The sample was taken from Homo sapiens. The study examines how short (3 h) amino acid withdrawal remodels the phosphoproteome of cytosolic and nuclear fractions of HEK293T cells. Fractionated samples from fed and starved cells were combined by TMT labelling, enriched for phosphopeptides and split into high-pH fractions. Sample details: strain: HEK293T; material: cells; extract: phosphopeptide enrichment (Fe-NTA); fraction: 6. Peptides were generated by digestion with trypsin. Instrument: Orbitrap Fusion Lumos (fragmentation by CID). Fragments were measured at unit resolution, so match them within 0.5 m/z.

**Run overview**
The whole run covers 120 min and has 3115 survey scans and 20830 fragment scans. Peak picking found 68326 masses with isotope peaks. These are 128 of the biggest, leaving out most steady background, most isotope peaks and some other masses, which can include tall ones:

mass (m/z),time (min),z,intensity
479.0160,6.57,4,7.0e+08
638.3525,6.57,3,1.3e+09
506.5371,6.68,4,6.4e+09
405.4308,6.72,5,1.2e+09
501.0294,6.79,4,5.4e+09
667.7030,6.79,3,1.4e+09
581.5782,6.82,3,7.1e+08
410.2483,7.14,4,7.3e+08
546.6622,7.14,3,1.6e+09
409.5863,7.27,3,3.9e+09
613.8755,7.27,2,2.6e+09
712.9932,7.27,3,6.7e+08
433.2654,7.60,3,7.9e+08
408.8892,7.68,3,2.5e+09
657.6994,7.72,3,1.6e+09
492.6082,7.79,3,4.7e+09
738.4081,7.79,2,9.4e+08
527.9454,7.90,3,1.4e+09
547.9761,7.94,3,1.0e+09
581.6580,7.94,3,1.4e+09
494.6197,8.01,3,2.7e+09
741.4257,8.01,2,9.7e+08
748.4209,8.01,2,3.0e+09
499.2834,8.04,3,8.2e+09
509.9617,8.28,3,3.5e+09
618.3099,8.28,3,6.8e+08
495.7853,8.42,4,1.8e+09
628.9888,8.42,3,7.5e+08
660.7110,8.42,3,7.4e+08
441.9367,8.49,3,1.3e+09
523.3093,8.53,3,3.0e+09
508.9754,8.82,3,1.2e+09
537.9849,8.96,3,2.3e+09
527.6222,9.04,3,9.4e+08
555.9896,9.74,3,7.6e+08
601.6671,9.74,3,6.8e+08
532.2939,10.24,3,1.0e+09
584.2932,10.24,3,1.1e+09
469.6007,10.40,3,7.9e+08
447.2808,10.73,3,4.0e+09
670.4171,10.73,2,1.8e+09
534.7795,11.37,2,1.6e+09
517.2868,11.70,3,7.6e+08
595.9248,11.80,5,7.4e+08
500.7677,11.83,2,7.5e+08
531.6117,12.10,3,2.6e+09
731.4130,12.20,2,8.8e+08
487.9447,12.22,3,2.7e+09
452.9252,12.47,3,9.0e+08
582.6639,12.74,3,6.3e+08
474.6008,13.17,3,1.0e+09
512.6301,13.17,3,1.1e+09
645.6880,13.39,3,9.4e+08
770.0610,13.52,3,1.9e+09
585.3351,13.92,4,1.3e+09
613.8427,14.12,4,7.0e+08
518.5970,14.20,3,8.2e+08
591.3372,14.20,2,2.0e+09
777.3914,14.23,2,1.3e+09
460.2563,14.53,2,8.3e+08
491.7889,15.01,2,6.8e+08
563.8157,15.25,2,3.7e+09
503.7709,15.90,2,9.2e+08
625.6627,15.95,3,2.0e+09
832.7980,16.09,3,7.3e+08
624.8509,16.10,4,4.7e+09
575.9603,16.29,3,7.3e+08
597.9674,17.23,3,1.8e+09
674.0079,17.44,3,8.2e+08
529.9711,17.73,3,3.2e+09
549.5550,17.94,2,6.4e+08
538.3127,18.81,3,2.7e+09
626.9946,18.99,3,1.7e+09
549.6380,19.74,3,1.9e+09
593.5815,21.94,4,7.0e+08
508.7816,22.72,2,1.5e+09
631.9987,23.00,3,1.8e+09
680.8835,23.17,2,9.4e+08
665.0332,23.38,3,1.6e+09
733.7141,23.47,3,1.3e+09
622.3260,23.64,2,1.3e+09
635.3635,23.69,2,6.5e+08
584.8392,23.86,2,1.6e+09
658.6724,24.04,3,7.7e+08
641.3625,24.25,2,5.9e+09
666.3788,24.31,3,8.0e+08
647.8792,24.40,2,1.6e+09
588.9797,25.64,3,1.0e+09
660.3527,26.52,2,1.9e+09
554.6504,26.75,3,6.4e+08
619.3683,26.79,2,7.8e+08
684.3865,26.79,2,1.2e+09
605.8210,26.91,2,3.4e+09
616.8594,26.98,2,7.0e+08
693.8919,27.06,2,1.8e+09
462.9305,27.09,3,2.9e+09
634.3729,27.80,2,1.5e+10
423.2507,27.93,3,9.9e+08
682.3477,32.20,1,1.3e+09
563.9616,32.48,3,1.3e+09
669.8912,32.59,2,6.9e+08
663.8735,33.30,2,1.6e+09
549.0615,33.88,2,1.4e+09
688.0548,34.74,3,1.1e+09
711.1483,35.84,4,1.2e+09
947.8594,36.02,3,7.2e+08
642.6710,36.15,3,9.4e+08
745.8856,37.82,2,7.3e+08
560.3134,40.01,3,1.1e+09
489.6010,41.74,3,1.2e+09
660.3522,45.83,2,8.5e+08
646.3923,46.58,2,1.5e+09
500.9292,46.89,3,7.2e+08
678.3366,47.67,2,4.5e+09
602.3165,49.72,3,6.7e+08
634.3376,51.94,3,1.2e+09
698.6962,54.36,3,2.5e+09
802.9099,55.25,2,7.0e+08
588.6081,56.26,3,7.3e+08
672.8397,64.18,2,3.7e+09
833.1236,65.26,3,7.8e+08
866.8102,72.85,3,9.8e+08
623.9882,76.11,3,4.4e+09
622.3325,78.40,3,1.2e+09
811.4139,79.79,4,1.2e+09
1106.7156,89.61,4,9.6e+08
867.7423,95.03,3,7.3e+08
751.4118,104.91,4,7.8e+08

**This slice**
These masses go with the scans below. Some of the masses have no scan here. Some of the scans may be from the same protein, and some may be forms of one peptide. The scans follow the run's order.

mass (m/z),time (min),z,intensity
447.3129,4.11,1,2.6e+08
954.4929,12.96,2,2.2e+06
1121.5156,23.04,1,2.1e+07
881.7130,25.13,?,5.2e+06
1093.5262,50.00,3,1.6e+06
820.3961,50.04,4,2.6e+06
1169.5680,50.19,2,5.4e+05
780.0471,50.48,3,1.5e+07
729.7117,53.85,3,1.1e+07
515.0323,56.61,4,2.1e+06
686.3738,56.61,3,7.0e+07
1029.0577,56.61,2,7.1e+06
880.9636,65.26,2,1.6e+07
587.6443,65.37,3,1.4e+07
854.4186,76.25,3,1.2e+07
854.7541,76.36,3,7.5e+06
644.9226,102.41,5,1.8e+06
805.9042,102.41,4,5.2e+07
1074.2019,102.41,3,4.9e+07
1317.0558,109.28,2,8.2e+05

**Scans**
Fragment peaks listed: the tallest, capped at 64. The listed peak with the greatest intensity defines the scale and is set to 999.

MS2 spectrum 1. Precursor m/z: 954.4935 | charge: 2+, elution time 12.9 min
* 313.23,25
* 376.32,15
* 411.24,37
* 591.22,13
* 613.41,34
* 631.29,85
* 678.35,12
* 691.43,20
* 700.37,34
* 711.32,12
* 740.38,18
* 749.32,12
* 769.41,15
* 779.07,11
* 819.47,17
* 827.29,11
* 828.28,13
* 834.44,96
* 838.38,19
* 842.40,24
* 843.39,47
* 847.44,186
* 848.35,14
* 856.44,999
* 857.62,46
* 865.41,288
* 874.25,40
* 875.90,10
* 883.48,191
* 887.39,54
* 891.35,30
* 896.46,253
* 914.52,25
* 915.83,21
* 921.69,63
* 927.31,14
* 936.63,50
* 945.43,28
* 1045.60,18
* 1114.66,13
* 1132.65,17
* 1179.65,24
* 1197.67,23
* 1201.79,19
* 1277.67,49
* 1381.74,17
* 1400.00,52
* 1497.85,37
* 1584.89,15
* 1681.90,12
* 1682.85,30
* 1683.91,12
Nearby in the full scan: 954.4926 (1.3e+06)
Call: (+229.16)-T(+79.97)PTS(+79.97)SGK(+229.16)PSAK(+229.16), 0.60 / (+229.16)-T(+79.97)PT(+79.97)SSGK(+229.16)PSAK(+229.16), 0.20 / (+229.16)-T(+79.97)PTSS(+79.97)GK(+229.16)PSAK(+229.16), 0.05
These differ only in where the modification sits.
Peak assignments for the leading candidate: 376.32 y1; 631.29 y4; 1497.85 y10; 411.24 b1; 1277.67 b7; 613.41 y4-H2O; 1201.79 y8-H3PO4; 1400.00 y10-H3PO4; 700.37 y10-H3PO4²⁺; 678.35 b4-H3PO4; 1179.65 b7-H3PO4; 945.43 prec-H2O²⁺

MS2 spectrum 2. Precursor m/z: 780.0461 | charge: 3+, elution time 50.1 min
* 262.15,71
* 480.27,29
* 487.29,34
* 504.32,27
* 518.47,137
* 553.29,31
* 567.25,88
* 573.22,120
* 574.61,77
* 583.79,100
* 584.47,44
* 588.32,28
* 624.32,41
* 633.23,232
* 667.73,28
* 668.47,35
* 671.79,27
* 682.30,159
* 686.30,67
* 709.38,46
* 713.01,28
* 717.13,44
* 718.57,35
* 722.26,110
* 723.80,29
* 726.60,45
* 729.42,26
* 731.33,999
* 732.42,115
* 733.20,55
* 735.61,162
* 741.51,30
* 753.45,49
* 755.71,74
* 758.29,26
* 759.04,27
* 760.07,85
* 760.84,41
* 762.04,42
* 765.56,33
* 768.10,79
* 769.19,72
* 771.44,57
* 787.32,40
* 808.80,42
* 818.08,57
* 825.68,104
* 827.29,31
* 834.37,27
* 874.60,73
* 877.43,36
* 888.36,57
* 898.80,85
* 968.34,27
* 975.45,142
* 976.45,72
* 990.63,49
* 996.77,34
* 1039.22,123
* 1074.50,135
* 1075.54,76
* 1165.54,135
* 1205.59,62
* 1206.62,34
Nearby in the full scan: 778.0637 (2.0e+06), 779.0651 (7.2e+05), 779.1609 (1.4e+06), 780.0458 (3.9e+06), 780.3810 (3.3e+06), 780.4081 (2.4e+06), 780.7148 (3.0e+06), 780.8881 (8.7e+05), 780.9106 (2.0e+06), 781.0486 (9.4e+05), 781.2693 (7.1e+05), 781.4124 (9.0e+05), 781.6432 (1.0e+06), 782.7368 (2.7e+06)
Call: (+229.16)-S(+79.97)TSTPNVHMVSTTLPVDSR, 0.40 / (+229.16)-STS(+79.97)TPNVHMVSTTLPVDSR, 0.30 / (+229.16)-STST(+79.97)PNVHMVSTTLPVDSR, 0.15 / (+229.16)-ST(+79.97)STPNVHMVSTTLPVDSR, 0.15
These differ only in where the modification sits.
Peak assignments for the leading candidate: 262.15 y2; 573.22 y5; 787.32 y7; 888.36 y8; 975.45 y9; 1074.50 y10; 1205.59 y11; 671.79 y12²⁺; 877.43 y16²⁺; 682.30 b10²⁺; 1039.22 b17²⁺; 487.29 b3-H3PO4; 588.32 b4-H3PO4; 518.47 b8-H3PO4²⁺; 583.79 b9-H3PO4²⁺; 834.37 b14-H3PO4²⁺; 567.25 b8²⁺ or b3-H2O; 633.23 b10-H3PO4²⁺ or b9²⁺; 976.45 y9 M+1; 1075.54 y10 M+1; 1206.62 y11 M+1

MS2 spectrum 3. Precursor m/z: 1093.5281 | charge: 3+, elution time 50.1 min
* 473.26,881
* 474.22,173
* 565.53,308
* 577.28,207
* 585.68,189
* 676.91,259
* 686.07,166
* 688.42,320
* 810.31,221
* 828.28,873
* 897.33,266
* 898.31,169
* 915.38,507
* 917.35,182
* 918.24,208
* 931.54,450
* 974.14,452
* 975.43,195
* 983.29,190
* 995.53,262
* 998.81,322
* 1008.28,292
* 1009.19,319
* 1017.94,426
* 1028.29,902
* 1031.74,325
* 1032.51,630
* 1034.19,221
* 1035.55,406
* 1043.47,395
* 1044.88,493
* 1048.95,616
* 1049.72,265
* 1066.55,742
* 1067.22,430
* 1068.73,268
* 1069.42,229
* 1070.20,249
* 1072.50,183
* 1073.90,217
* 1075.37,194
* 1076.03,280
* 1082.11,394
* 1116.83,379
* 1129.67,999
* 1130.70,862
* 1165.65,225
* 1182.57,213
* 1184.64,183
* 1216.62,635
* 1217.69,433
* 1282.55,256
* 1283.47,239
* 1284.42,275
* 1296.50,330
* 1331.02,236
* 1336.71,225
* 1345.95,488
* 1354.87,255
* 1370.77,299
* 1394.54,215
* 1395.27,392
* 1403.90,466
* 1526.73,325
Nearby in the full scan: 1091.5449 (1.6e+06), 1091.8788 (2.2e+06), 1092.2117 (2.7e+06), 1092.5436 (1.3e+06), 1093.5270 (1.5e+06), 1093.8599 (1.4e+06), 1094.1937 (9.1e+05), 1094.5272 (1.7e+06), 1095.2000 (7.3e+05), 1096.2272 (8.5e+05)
Call: (+229.16)-SHSESASPSALSSS(+79.97)PNNLSPTGWSQPK(+229.16), 0.65 / (+229.16)-SHSESASPSALSS(+79.97)SPNNLSPTGWSQPK(+229.16), 0.15 / (+229.16)-SHSESASPSALS(+79.97)SSPNNLSPTGWSQPK(+229.16), 0.15
These differ only in where the modification sits.
Peak assignments for the leading candidate: 473.26 y2; 688.42 y4; 931.54 y6; 1032.51 y7; 1129.67 y8; 1216.62 y9; 998.81 y16²⁺; 1182.57 y20²⁺; 915.38 b7; 585.68 b10²⁺; 1370.77 b12; 686.07 b12²⁺; 918.24 b16²⁺; 975.43 b17²⁺; 1031.74 b18²⁺; 1296.50 b23²⁺; 1403.90 b25²⁺; 810.31 b6-H2O; 897.33 b7-H2O; 1066.55 b19-H2O²⁺; 1165.65 b21-H2O²⁺; 1354.87 b25-H3PO4²⁺; 1394.54 b25-H2O²⁺; 828.28 b6 or y13²⁺; 1075.37 b19²⁺ or b20-H3PO4²⁺; 1331.02 b24-NH3²⁺ or b24-H2O²⁺; 474.22 y2 M+1; 898.31 b7-H2O M+1; 1130.70 y8 M+1; 1217.69 y9 M+1

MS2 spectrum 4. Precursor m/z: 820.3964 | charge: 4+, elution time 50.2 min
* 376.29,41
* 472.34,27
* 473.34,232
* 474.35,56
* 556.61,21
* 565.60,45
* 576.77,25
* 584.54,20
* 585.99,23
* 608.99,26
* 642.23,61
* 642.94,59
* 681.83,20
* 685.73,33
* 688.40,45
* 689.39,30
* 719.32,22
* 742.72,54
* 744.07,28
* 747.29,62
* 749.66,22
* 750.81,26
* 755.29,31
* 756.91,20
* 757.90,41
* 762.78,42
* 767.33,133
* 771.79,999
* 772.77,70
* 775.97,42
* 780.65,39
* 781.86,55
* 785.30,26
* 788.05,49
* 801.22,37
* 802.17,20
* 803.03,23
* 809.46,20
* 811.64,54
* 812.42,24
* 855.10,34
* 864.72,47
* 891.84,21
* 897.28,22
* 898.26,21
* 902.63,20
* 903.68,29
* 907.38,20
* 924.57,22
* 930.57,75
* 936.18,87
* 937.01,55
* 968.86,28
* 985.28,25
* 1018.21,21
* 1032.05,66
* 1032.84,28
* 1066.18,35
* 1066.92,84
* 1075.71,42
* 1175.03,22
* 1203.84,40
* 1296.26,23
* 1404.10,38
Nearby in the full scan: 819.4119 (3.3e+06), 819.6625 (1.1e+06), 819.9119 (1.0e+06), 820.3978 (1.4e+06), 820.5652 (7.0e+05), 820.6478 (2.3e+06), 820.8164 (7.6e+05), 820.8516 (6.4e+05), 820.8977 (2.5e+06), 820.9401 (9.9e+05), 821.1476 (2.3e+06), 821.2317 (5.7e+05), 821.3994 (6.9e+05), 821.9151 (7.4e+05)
Call: (+229.16)-SHSESASPSALSSS(+79.97)PNNLSPTGWSQPK(+229.16), 0.50 / (+229.16)-SHSESASPSALSSSPNNLS(+79.97)PTGWSQPK(+229.16), 0.20 / (+229.16)-SHSESASPSALSS(+79.97)SPNNLSPTGWSQPK(+229.16), 0.10
These differ only in where the modification sits.
Peak assignments for the leading candidate: 376.29 y1; 473.34 y2; 688.40 y4; 1032.05 b18²⁺; 1066.92 b19-H2O²⁺ or b19-NH3²⁺; 474.35 y2 M+1

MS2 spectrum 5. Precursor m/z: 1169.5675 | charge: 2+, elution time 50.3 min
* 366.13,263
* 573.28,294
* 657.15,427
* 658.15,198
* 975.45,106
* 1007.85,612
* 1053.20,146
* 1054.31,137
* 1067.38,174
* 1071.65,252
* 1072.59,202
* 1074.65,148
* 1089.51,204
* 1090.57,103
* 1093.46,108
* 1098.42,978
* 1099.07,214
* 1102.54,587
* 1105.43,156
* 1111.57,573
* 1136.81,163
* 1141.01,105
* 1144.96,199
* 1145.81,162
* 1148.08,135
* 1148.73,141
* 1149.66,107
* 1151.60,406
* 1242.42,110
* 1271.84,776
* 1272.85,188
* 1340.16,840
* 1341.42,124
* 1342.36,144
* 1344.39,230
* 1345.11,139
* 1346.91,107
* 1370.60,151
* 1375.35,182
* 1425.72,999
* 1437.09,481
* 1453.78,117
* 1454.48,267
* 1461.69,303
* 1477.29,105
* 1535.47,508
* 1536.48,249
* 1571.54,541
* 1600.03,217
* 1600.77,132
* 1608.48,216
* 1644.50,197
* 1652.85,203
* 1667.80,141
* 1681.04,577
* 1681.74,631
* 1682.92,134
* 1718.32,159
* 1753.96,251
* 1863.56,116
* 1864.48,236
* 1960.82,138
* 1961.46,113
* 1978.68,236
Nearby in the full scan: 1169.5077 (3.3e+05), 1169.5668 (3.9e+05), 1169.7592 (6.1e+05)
Call: (+229.16)-S(+79.97)TSTPNVHMVSTTLPVDSR, 0.35 / (+229.16)-STS(+79.97)TPNVHMVSTTLPVDSR, 0.30 / (+229.16)-STST(+79.97)PNVHMVSTTLPVDSR, 0.15 / (+229.16)-ST(+79.97)STPNVHMVSTTLPVDSR, 0.05
These differ only in where the modification sits.
Peak assignments for the leading candidate: 573.28 y5; 975.45 y9; 1074.65 y10; 1753.96 y16; 1453.78 b12-H3PO4; 1667.80 b14-H3PO4; 1105.43 a8; 1652.85 y15 or b13

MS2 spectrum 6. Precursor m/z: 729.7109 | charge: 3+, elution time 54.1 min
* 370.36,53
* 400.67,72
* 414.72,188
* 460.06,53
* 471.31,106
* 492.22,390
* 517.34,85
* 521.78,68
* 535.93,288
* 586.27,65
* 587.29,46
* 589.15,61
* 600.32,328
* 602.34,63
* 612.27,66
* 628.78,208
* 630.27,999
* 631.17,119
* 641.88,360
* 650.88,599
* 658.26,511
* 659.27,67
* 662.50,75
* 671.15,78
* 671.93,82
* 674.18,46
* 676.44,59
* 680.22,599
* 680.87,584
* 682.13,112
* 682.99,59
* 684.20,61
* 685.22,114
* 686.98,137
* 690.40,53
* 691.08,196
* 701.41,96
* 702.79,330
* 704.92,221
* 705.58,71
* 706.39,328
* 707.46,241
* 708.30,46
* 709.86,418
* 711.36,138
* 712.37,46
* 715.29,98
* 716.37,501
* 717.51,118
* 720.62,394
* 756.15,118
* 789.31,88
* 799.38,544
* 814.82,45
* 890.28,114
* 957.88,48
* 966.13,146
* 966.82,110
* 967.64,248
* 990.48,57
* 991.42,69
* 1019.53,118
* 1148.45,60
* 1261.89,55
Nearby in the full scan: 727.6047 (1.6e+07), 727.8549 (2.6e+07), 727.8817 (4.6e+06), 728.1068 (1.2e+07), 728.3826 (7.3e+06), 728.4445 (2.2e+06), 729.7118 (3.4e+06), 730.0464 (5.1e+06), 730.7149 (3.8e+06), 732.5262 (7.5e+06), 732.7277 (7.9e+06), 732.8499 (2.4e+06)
Call: (+229.16)-K(+229.16)LQLEETMPS(+79.97)PYGR, 0.90 / (+229.16)-K(+229.16)LQLEET(+79.97)MPSPYGR, 0.10
These differ only in where the modification sits.
Peak assignments for the leading candidate: 492.22 y4; 680.22 y11²⁺; 414.72 b3²⁺; 471.31 b4²⁺; 535.93 b5²⁺; 600.32 b6²⁺; 650.88 b7²⁺; 716.37 b8²⁺; 658.26 y6-H3PO4; 789.31 y7-H3PO4; 1019.53 y9-H3PO4; 1148.45 y10-H3PO4; 641.88 b7-H2O²⁺; 799.38 b10-H3PO4²⁺; 957.88 b13-H3PO4²⁺; 756.15 y6 or b9-H2O²⁺

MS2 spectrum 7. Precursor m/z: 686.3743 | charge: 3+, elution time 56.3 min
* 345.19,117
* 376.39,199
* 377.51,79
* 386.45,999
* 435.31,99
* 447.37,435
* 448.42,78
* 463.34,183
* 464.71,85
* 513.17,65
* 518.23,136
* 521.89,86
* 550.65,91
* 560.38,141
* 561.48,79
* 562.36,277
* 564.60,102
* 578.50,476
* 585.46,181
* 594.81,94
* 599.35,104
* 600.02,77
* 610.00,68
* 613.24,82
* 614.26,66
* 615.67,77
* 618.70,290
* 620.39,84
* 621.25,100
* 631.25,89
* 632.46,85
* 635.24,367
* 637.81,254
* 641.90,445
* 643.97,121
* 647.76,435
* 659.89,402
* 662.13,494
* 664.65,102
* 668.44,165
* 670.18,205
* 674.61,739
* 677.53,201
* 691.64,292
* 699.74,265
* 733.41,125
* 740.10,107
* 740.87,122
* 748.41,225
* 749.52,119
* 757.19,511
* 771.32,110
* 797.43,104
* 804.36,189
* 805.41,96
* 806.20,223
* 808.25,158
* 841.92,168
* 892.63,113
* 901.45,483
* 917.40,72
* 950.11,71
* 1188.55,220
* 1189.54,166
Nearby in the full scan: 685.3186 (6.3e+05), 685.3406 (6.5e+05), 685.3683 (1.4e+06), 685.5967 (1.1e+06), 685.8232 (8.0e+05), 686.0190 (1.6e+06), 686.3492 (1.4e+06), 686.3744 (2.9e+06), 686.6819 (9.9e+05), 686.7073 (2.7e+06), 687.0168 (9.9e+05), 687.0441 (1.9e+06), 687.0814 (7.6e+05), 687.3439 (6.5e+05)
Call: (+229.16)-DK(+229.16)S(+79.97)PSSLLEDAK(+229.16), 0.98
Peak assignments: 376.39 y1; 447.37 y2; 562.36 y3; 804.36 y5; 917.40 y6; 1188.55 y9; 594.81 y9²⁺; 345.19 b1; 748.41 b9²⁺; 806.20 b10²⁺; 841.92 b11²⁺; 808.25 y11-H3PO4²⁺; 386.45 b3-H3PO4²⁺; 521.89 b6-H3PO4²⁺; 578.50 b7-H3PO4²⁺; 635.24 b8-H3PO4²⁺; 699.74 b9-H3PO4²⁺; 757.19 b10-H3PO4²⁺; 674.61 a2; 448.42 y2 M+1; 805.41 y5 M+1; 1189.54 y9 M+1

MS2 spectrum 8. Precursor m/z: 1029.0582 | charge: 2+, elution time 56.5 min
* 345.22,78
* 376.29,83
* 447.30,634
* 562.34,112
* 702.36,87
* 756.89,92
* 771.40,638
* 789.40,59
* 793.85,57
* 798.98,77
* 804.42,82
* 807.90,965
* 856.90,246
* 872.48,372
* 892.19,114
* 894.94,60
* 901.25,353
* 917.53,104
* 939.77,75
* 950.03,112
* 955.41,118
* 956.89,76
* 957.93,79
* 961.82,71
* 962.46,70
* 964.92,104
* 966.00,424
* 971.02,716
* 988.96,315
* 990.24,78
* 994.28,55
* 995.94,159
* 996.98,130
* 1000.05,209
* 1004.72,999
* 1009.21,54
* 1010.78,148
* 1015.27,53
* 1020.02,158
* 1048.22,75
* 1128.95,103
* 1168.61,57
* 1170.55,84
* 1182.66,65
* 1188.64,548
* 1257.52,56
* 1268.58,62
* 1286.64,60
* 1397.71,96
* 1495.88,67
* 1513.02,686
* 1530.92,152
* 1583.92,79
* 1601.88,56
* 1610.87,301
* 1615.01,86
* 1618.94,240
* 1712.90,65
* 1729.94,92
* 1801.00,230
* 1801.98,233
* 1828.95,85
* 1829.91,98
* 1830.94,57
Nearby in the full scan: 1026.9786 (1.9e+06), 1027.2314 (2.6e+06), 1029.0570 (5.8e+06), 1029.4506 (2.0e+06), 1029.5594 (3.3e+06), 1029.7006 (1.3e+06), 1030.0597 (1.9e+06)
The same neutral mass as scan 7, in a different charge state and at about the same time. Shared peaks include scan 7's b1, y1, y2, y3, y5, y6 and y9.
Call: (+229.16)-DK(+229.16)S(+79.97)PSSLLEDAK(+229.16), 0.60 / (+229.16)-DK(+229.16)SPS(+79.97)SLLEDAK(+229.16), 0.35
These differ only in where the modification sits.
Peak assignments for the leading candidate: 376.29 y1; 447.30 y2; 562.34 y3; 804.42 y5; 917.53 y6; 1004.72 y7; 1188.64 y9; 1712.90 y11; 856.90 y11²⁺; 345.22 b1; 702.36 b2; 1495.88 b9; 1610.87 b10; 1615.01 y11-H3PO4; 807.90 y11-H3PO4²⁺; 771.40 b3-H3PO4; 1397.71 b9-H3PO4; 756.89 b10-H3PO4²⁺; 1583.92 b11-H3PO4; 1020.02 prec-H2O²⁺

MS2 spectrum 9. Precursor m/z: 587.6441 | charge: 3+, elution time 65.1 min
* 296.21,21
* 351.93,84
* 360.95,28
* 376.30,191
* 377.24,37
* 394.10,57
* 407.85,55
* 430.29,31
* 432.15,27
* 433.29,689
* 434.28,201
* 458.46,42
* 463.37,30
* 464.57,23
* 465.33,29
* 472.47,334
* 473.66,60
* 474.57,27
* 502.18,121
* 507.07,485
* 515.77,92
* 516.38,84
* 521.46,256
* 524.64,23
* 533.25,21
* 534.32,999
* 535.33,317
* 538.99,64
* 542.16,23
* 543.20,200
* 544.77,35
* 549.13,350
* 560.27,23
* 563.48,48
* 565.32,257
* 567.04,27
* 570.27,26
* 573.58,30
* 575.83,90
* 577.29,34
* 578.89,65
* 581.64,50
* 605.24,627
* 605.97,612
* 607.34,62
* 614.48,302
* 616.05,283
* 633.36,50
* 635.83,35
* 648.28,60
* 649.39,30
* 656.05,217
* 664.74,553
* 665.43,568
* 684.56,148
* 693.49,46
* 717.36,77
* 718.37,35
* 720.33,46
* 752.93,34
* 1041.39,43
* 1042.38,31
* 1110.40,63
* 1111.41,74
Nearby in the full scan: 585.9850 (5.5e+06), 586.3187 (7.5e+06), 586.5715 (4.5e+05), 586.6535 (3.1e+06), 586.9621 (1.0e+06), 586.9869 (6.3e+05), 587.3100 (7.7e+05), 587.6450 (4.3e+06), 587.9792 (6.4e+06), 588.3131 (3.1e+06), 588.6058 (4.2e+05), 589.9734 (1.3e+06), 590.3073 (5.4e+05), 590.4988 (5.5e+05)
Call: (+229.16)-SIFAS(+79.97)PESVTGK(+229.16), 0.99
Peak assignments: 376.30 y1; 433.29 y2; 534.32 y3; 633.36 y4; 720.33 y5; 430.29 b2; 577.29 b3; 648.28 b4; 1041.39 b7; 521.46 b7²⁺; 614.48 b9²⁺; 664.74 b10²⁺; 693.49 b11²⁺; 717.36 b5-H3PO4; 407.85 b6-H3PO4²⁺; 472.47 b7-H3PO4²⁺; 515.77 b8-H3PO4²⁺; 605.24 b9-H2O²⁺; 616.05 b10-H3PO4²⁺; 656.05 b10-H2O²⁺; 684.56 b11-H2O²⁺; 377.24 y1 M+1; 434.28 y2 M+1; 535.33 y3 M+1; 649.39 b4 M+1; 718.37 b5-H3PO4 M+1; 1042.38 b7 M+1

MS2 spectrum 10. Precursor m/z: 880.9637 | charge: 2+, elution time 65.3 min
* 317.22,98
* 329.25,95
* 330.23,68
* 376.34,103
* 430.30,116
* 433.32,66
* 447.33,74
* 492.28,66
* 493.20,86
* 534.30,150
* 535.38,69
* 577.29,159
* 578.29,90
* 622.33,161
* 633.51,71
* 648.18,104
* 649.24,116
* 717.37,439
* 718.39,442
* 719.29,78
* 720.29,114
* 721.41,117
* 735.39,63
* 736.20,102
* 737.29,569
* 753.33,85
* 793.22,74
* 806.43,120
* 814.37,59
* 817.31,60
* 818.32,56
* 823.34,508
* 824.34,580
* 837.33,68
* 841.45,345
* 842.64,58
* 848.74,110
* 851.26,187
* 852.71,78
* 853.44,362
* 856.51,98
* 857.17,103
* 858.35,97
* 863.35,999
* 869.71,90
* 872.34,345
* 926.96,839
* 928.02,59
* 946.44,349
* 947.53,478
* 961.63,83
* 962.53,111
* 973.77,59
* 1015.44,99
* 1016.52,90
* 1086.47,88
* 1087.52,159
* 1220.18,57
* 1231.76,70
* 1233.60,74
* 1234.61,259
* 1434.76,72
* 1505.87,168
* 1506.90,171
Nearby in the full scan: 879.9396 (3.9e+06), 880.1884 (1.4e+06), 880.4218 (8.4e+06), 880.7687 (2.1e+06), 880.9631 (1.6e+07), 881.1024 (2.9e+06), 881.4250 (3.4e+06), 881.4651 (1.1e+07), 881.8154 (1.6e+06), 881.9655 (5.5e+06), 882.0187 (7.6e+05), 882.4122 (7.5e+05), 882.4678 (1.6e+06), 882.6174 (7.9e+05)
The same neutral mass as scan 9, in a different charge state and at about the same time. Shared peaks include scan 9's b2, b3, y1, y2, y3, y4 and y5.
Call: (+229.16)-SIFAS(+79.97)PESVTGK(+229.16), 0.65 / (+229.16)-SIFASPES(+79.97)VTGK(+229.16), 0.30
These differ only in where the modification sits.
Peak assignments for the leading candidate: 376.34 y1; 433.32 y2; 534.30 y3; 633.51 y4; 720.29 y5; 946.44 y7; 317.22 b1; 430.30 b2; 577.29 b3; 1015.44 y8-H3PO4; 1086.47 y9-H3PO4; 1233.60 y10-H3PO4; 717.37 b5-H3PO4; 814.37 b6-H3PO4; 872.34 prec-H2O²⁺; 535.38 y3 M+1

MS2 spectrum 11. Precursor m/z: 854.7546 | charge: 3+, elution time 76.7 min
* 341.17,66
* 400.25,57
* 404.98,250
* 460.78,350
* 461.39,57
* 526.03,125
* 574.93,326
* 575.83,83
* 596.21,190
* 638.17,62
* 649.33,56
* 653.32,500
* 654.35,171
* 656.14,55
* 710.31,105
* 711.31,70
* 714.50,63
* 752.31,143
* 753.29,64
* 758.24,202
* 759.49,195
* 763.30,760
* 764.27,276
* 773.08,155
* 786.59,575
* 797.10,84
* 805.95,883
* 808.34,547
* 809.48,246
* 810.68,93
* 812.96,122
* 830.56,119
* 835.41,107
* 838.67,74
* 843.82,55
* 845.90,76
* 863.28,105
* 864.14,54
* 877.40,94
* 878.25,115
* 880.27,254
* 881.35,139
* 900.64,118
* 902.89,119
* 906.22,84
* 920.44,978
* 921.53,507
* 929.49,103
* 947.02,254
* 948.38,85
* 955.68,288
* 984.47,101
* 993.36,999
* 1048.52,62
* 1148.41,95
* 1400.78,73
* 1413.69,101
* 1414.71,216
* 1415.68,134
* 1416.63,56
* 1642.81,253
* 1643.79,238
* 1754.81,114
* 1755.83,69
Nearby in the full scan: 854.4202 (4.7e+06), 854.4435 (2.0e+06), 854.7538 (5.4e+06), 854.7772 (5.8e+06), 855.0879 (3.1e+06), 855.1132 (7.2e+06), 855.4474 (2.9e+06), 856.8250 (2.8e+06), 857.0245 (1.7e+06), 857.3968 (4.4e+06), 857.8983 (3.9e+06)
Call: (+229.16)-LGMAGVPEDGEQPGWPS(+79.97)PAK(+229.16) isolated at M+1, 0.75
Peak assignments: 808.34 y5; 404.98 y5²⁺; 1148.41 y8; 574.93 y8²⁺; 400.25 b2; 758.24 b6; 984.47 b8; 1413.69 b12; 877.40 b15²⁺; 710.31 y5-H3PO4; 902.89 y14²⁺ or y15-H3PO4²⁺; 809.48 y5 M+1

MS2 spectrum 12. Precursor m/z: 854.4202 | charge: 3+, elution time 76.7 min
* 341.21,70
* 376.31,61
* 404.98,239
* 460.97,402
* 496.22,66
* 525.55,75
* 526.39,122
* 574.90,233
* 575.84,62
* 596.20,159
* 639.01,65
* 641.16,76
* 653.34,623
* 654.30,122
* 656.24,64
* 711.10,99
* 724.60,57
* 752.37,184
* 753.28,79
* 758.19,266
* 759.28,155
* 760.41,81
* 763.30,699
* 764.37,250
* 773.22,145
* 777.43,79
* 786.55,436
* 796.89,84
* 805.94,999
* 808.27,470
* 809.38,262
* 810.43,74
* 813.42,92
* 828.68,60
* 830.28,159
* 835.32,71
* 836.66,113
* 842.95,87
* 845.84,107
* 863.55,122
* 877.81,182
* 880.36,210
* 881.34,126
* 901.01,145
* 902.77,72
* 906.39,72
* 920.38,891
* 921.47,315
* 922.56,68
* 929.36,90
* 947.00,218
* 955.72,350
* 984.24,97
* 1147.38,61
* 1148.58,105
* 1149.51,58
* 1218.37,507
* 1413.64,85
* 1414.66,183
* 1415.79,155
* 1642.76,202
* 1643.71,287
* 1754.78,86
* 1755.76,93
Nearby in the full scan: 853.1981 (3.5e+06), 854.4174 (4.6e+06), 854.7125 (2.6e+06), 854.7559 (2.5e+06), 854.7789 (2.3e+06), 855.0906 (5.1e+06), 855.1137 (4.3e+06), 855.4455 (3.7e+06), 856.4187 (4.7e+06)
Call: (+229.16)-LGMAGVPEDGEQPGWPS(+79.97)PAK(+229.16), 0.85
Peak assignments: 376.31 y1; 808.27 y5; 404.98 y5²⁺; 1148.58 y8; 574.90 y8²⁺; 639.01 y9²⁺; 758.19 b6; 1413.64 b12; 877.81 b15²⁺; 526.39 y3-H2O or y7²⁺; 759.28 b6 M+1; 809.38 y5 M+1; 1149.51 y8 M+1

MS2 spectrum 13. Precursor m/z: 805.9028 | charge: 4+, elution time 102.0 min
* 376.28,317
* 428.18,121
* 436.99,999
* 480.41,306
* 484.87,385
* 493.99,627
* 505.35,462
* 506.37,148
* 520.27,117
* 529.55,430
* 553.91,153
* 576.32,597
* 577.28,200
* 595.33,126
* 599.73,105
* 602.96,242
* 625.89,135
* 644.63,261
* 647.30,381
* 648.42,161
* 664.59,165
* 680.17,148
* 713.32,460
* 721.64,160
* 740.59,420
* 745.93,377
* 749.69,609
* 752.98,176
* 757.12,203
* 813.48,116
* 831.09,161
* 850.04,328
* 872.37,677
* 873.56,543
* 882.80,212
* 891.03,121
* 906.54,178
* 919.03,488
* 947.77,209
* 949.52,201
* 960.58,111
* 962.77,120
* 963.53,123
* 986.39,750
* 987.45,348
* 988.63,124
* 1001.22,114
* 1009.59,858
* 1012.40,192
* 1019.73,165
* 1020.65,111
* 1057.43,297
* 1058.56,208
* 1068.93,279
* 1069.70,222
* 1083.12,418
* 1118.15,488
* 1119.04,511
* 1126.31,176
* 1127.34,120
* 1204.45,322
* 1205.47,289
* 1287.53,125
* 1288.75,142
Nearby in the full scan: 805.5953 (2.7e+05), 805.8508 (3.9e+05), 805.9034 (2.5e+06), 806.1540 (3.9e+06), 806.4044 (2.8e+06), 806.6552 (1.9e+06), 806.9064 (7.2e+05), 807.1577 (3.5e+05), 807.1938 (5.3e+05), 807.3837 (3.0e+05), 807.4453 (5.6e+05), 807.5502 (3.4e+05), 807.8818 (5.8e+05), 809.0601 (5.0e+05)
Call: (+229.16)-SS(+79.97)GTASSVAFT(+79.97)PLQGLEIVNPQAAEK(+229.16), 0.15 / (+229.16)-S(+79.97)SGTASSVAFT(+79.97)PLQGLEIVNPQAAEK(+229.16), 0.10 / (+229.16)-SS(+79.97)GTASS(+79.97)VAFTPLQGLEIVNPQAAEK(+229.16), 0.10 / (+229.16)-SSGTAS(+79.97)SVAFT(+79.97)PLQGLEIVNPQAAEK(+229.16), 0.10
These differ only in where the modification sits.
Peak assignments for the leading candidate: 376.28 y1; 505.35 y2; 576.32 y3; 647.30 y4; 872.37 y6; 436.99 y6²⁺; 664.59 y10²⁺; 713.32 b5; 1057.43 b9; 1204.45 b10; 891.03 b15²⁺; 947.77 b16²⁺; 1012.40 b17²⁺; 1019.73 b18-H3PO4²⁺; 1126.31 b20-H3PO4²⁺; 749.69 b13-H3PO4²⁺ or y12²⁺; 813.48 y13²⁺ or b14-H3PO4²⁺; 986.39 y7 or b8; 1118.15 y18²⁺ or b19²⁺; 1287.53 b11-H3PO4 or b22²⁺; 506.37 y2 M+1; 577.28 y3 M+1; 648.42 y4 M+1; 1058.56 b9 M+1; 1205.47 b10 M+1

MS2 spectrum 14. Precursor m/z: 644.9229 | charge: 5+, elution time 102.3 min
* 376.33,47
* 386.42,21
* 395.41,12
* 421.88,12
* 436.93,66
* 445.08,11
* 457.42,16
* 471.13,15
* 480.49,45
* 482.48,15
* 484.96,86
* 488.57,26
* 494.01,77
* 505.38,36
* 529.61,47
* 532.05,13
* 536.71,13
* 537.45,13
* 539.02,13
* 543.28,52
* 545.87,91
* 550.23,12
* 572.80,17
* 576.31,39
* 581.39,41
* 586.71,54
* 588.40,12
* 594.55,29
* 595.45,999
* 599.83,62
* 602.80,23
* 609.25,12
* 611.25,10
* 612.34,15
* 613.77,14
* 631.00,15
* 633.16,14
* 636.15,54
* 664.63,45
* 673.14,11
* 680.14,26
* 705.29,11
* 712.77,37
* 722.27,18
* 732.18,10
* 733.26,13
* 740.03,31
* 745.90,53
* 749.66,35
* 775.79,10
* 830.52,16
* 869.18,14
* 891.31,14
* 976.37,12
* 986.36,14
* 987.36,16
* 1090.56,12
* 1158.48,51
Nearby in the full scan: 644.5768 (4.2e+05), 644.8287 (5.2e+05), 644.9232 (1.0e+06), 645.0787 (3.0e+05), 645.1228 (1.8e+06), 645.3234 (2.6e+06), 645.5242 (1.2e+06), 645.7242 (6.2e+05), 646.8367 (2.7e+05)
Call: (+229.16)-SSGTAS(+79.97)SVAFT(+79.97)PLQGLEIVNPQAAEK(+229.16), 0.25 / (+229.16)-SSGTASS(+79.97)VAFT(+79.97)PLQGLEIVNPQAAEK(+229.16), 0.20 / (+229.16)-S(+79.97)SGTASSVAFT(+79.97)PLQGLEIVNPQAAEK(+229.16), 0.15 / (+229.16)-SS(+79.97)GTASSVAFT(+79.97)PLQGLEIVNPQAAEK(+229.16), 0.15
These differ only in where the modification sits.
Peak assignments for the leading candidate: 505.38 y2; 576.31 y3; 436.93 y6²⁺; 664.63 y10²⁺; 484.96 y7-H2O²⁺ or b8-H2O²⁺

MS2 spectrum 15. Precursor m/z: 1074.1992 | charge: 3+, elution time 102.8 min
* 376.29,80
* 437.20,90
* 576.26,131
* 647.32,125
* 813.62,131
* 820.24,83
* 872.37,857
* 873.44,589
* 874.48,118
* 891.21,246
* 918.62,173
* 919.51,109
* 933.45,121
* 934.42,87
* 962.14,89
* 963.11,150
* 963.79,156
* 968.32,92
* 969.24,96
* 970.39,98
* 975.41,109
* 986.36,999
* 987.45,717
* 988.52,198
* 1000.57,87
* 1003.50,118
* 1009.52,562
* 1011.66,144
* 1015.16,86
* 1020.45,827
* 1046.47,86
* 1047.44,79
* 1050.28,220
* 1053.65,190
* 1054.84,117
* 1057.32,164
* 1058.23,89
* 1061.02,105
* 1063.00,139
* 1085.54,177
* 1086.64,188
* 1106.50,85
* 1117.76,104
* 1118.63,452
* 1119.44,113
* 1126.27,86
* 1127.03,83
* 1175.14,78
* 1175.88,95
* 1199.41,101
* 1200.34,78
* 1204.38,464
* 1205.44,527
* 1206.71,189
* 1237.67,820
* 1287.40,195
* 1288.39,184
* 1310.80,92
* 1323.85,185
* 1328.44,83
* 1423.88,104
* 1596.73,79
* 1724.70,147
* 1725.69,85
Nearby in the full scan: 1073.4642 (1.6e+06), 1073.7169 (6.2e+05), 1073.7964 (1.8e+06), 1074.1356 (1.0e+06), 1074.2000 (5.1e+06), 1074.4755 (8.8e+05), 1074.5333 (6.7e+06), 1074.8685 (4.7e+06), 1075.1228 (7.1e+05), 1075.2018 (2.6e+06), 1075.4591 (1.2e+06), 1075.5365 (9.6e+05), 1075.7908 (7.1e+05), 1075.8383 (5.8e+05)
Call: (+229.16)-SS(+79.97)GTASSVAFT(+79.97)PLQGLEIVNPQAAEK(+229.16), 0.25 / (+229.16)-SSGTAS(+79.97)SVAFT(+79.97)PLQGLEIVNPQAAEK(+229.16), 0.20 / (+229.16)-SSGTASS(+79.97)VAFT(+79.97)PLQGLEIVNPQAAEK(+229.16), 0.15 / (+229.16)-SSGT(+79.97)ASSVAFT(+79.97)PLQGLEIVNPQAAEK(+229.16), 0.15
These differ only in where the modification sits.
Peak assignments for the leading candidate: 376.29 y1; 576.26 y3; 647.32 y4; 872.37 y6; 1085.54 y8; 918.62 y15²⁺; 1009.52 y16²⁺; 1057.32 b9; 1204.38 b10; 891.21 b15²⁺; 1175.14 b20²⁺; 1205.44 y21-H3PO4²⁺; 1106.50 b10-H3PO4; 963.11 b17-H3PO4²⁺; 1126.27 b20-H3PO4²⁺; 813.62 y13²⁺ or b14-H3PO4²⁺; 968.32 b8-H2O or y7-H2O; 986.36 b8 or y7; 1117.76 b19²⁺ or y18²⁺; 1287.40 b22²⁺ or b11-H3PO4; 873.44 y6 M+1; 1058.23 b9 M+1

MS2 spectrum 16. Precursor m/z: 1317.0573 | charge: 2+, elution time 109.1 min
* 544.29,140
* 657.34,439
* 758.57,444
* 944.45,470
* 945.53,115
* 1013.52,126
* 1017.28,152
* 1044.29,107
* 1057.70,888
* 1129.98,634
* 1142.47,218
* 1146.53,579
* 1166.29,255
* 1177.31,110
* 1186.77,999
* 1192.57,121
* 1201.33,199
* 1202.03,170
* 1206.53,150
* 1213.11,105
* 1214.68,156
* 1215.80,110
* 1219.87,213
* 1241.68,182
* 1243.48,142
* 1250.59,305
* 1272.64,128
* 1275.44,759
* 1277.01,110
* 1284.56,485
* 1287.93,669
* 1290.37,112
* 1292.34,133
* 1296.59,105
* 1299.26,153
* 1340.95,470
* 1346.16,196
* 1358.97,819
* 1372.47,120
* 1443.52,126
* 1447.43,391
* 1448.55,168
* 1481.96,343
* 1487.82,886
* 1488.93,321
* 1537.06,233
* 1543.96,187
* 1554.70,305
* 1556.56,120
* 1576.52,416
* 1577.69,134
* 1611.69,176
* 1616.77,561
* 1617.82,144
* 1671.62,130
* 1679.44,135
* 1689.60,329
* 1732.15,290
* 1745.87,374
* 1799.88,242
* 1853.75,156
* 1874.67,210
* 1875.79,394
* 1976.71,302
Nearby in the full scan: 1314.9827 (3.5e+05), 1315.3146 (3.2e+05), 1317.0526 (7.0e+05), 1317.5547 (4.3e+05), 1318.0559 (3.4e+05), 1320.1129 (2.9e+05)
Call: (+229.16)-QWLTWLETAEEEES(+79.97)EEEAD, 0.99
Peak assignments: 1017.28 y8; 1146.53 y9; 1275.44 y10; 1447.43 y12; 1576.52 y13; 1689.60 y14; 1875.79 y15; 1976.71 y16; 544.29 b2; 657.34 b3; 758.57 b4; 944.45 b5; 1057.70 b6; 1186.77 b7; 1287.93 b8; 1358.97 b9; 1487.82 b10; 1616.77 b11; 1745.87 b12; 1177.31 y10-H3PO4; 1671.62 y14-H2O; 945.53 b5 M+1; 1448.55 y12 M+1; 1488.93 b10 M+1; 1577.69 y13 M+1; 1617.82 b11 M+1

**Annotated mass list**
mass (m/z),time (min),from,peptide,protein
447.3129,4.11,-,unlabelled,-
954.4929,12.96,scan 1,(+229.16)-T(+79.97)PTS(+79.97)SGK(+229.16)PSAK(+229.16) (site uncertain),TOP2B
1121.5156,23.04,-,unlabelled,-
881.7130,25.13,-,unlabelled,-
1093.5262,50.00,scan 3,(+229.16)-SHSESASPSALSSS(+79.97)PNNLSPTGWSQPK(+229.16) (site uncertain),RAF1
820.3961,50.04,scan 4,(+229.16)-SHSESASPSALSSS(+79.97)PNNLSPTGWSQPK(+229.16) (uncertain),"RAF1, if the peptide is right"
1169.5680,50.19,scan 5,(+229.16)-S(+79.97)TSTPNVHMVSTTLPVDSR (site uncertain),RAF1
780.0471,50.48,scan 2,(+229.16)-S(+79.97)TSTPNVHMVSTTLPVDSR (site uncertain),RAF1
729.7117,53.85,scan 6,(+229.16)-K(+229.16)LQLEETMPS(+79.97)PYGR (site uncertain),TOP2B
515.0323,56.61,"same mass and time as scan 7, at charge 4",(+229.16)-DK(+229.16)S(+79.97)PSSLLEDAK(+229.16),ABL2
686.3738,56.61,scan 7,(+229.16)-DK(+229.16)S(+79.97)PSSLLEDAK(+229.16),ABL2
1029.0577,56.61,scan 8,(+229.16)-DK(+229.16)S(+79.97)PSSLLEDAK(+229.16) (site uncertain),ABL2
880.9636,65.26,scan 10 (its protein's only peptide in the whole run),(+229.16)-SIFAS(+79.97)PESVTGK(+229.16) (site uncertain),SMNDC1 (rests on one peptide)
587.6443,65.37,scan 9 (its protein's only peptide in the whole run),(+229.16)-SIFAS(+79.97)PESVTGK(+229.16),SMNDC1 (rests on one peptide)
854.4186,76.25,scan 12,(+229.16)-LGMAGVPEDGEQPGWPS(+79.97)PAK(+229.16),ABL2
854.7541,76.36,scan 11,(+229.16)-LGMAGVPEDGEQPGWPS(+79.97)PAK(+229.16) isolated at M+1 (uncertain),"ABL2, if the peptide is right"
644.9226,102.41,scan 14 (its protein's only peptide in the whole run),(+229.16)-SSGTAS(+79.97)SVAFT(+79.97)PLQGLEIVNPQAAEK(+229.16) (only a guess),"PRPF31, if the peptide is right (rests on one peptide)"
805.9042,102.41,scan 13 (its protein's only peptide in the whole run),(+229.16)-SS(+79.97)GTASSVAFT(+79.97)PLQGLEIVNPQAAEK(+229.16) (only a guess),"PRPF31, if the peptide is right (rests on one peptide)"
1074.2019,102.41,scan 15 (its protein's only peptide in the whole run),(+229.16)-SS(+79.97)GTASSVAFT(+79.97)PLQGLEIVNPQAAEK(+229.16) (only a guess),"PRPF31, if the peptide is right (rests on one peptide)"
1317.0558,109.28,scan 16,(+229.16)-QWLTWLETAEEEES(+79.97)EEEAD,EIF4G2

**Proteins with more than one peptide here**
- Scans 1 and 6: 2 peptides of DNA topoisomerase 2-beta (TOP2B, Q02880). These scans cover residues 1227-1240 and 1317-1327 of its 1626 residues.
- Scans 2, 3 and 5: 2 peptides of RAF proto-oncogene serine/threonine-protein kinase (RAF1, P04049). These scans cover residues 257-275 and 283-309 of its 648 residues. Scan 4 may belong here too.
- Scans 7, 8 and 12: 2 peptides of Tyrosine-protein kinase ABL2 (ABL2, P42684). These scans cover residues 629-640 and 899-918 of its 1182 residues. Scan 11 may belong here too.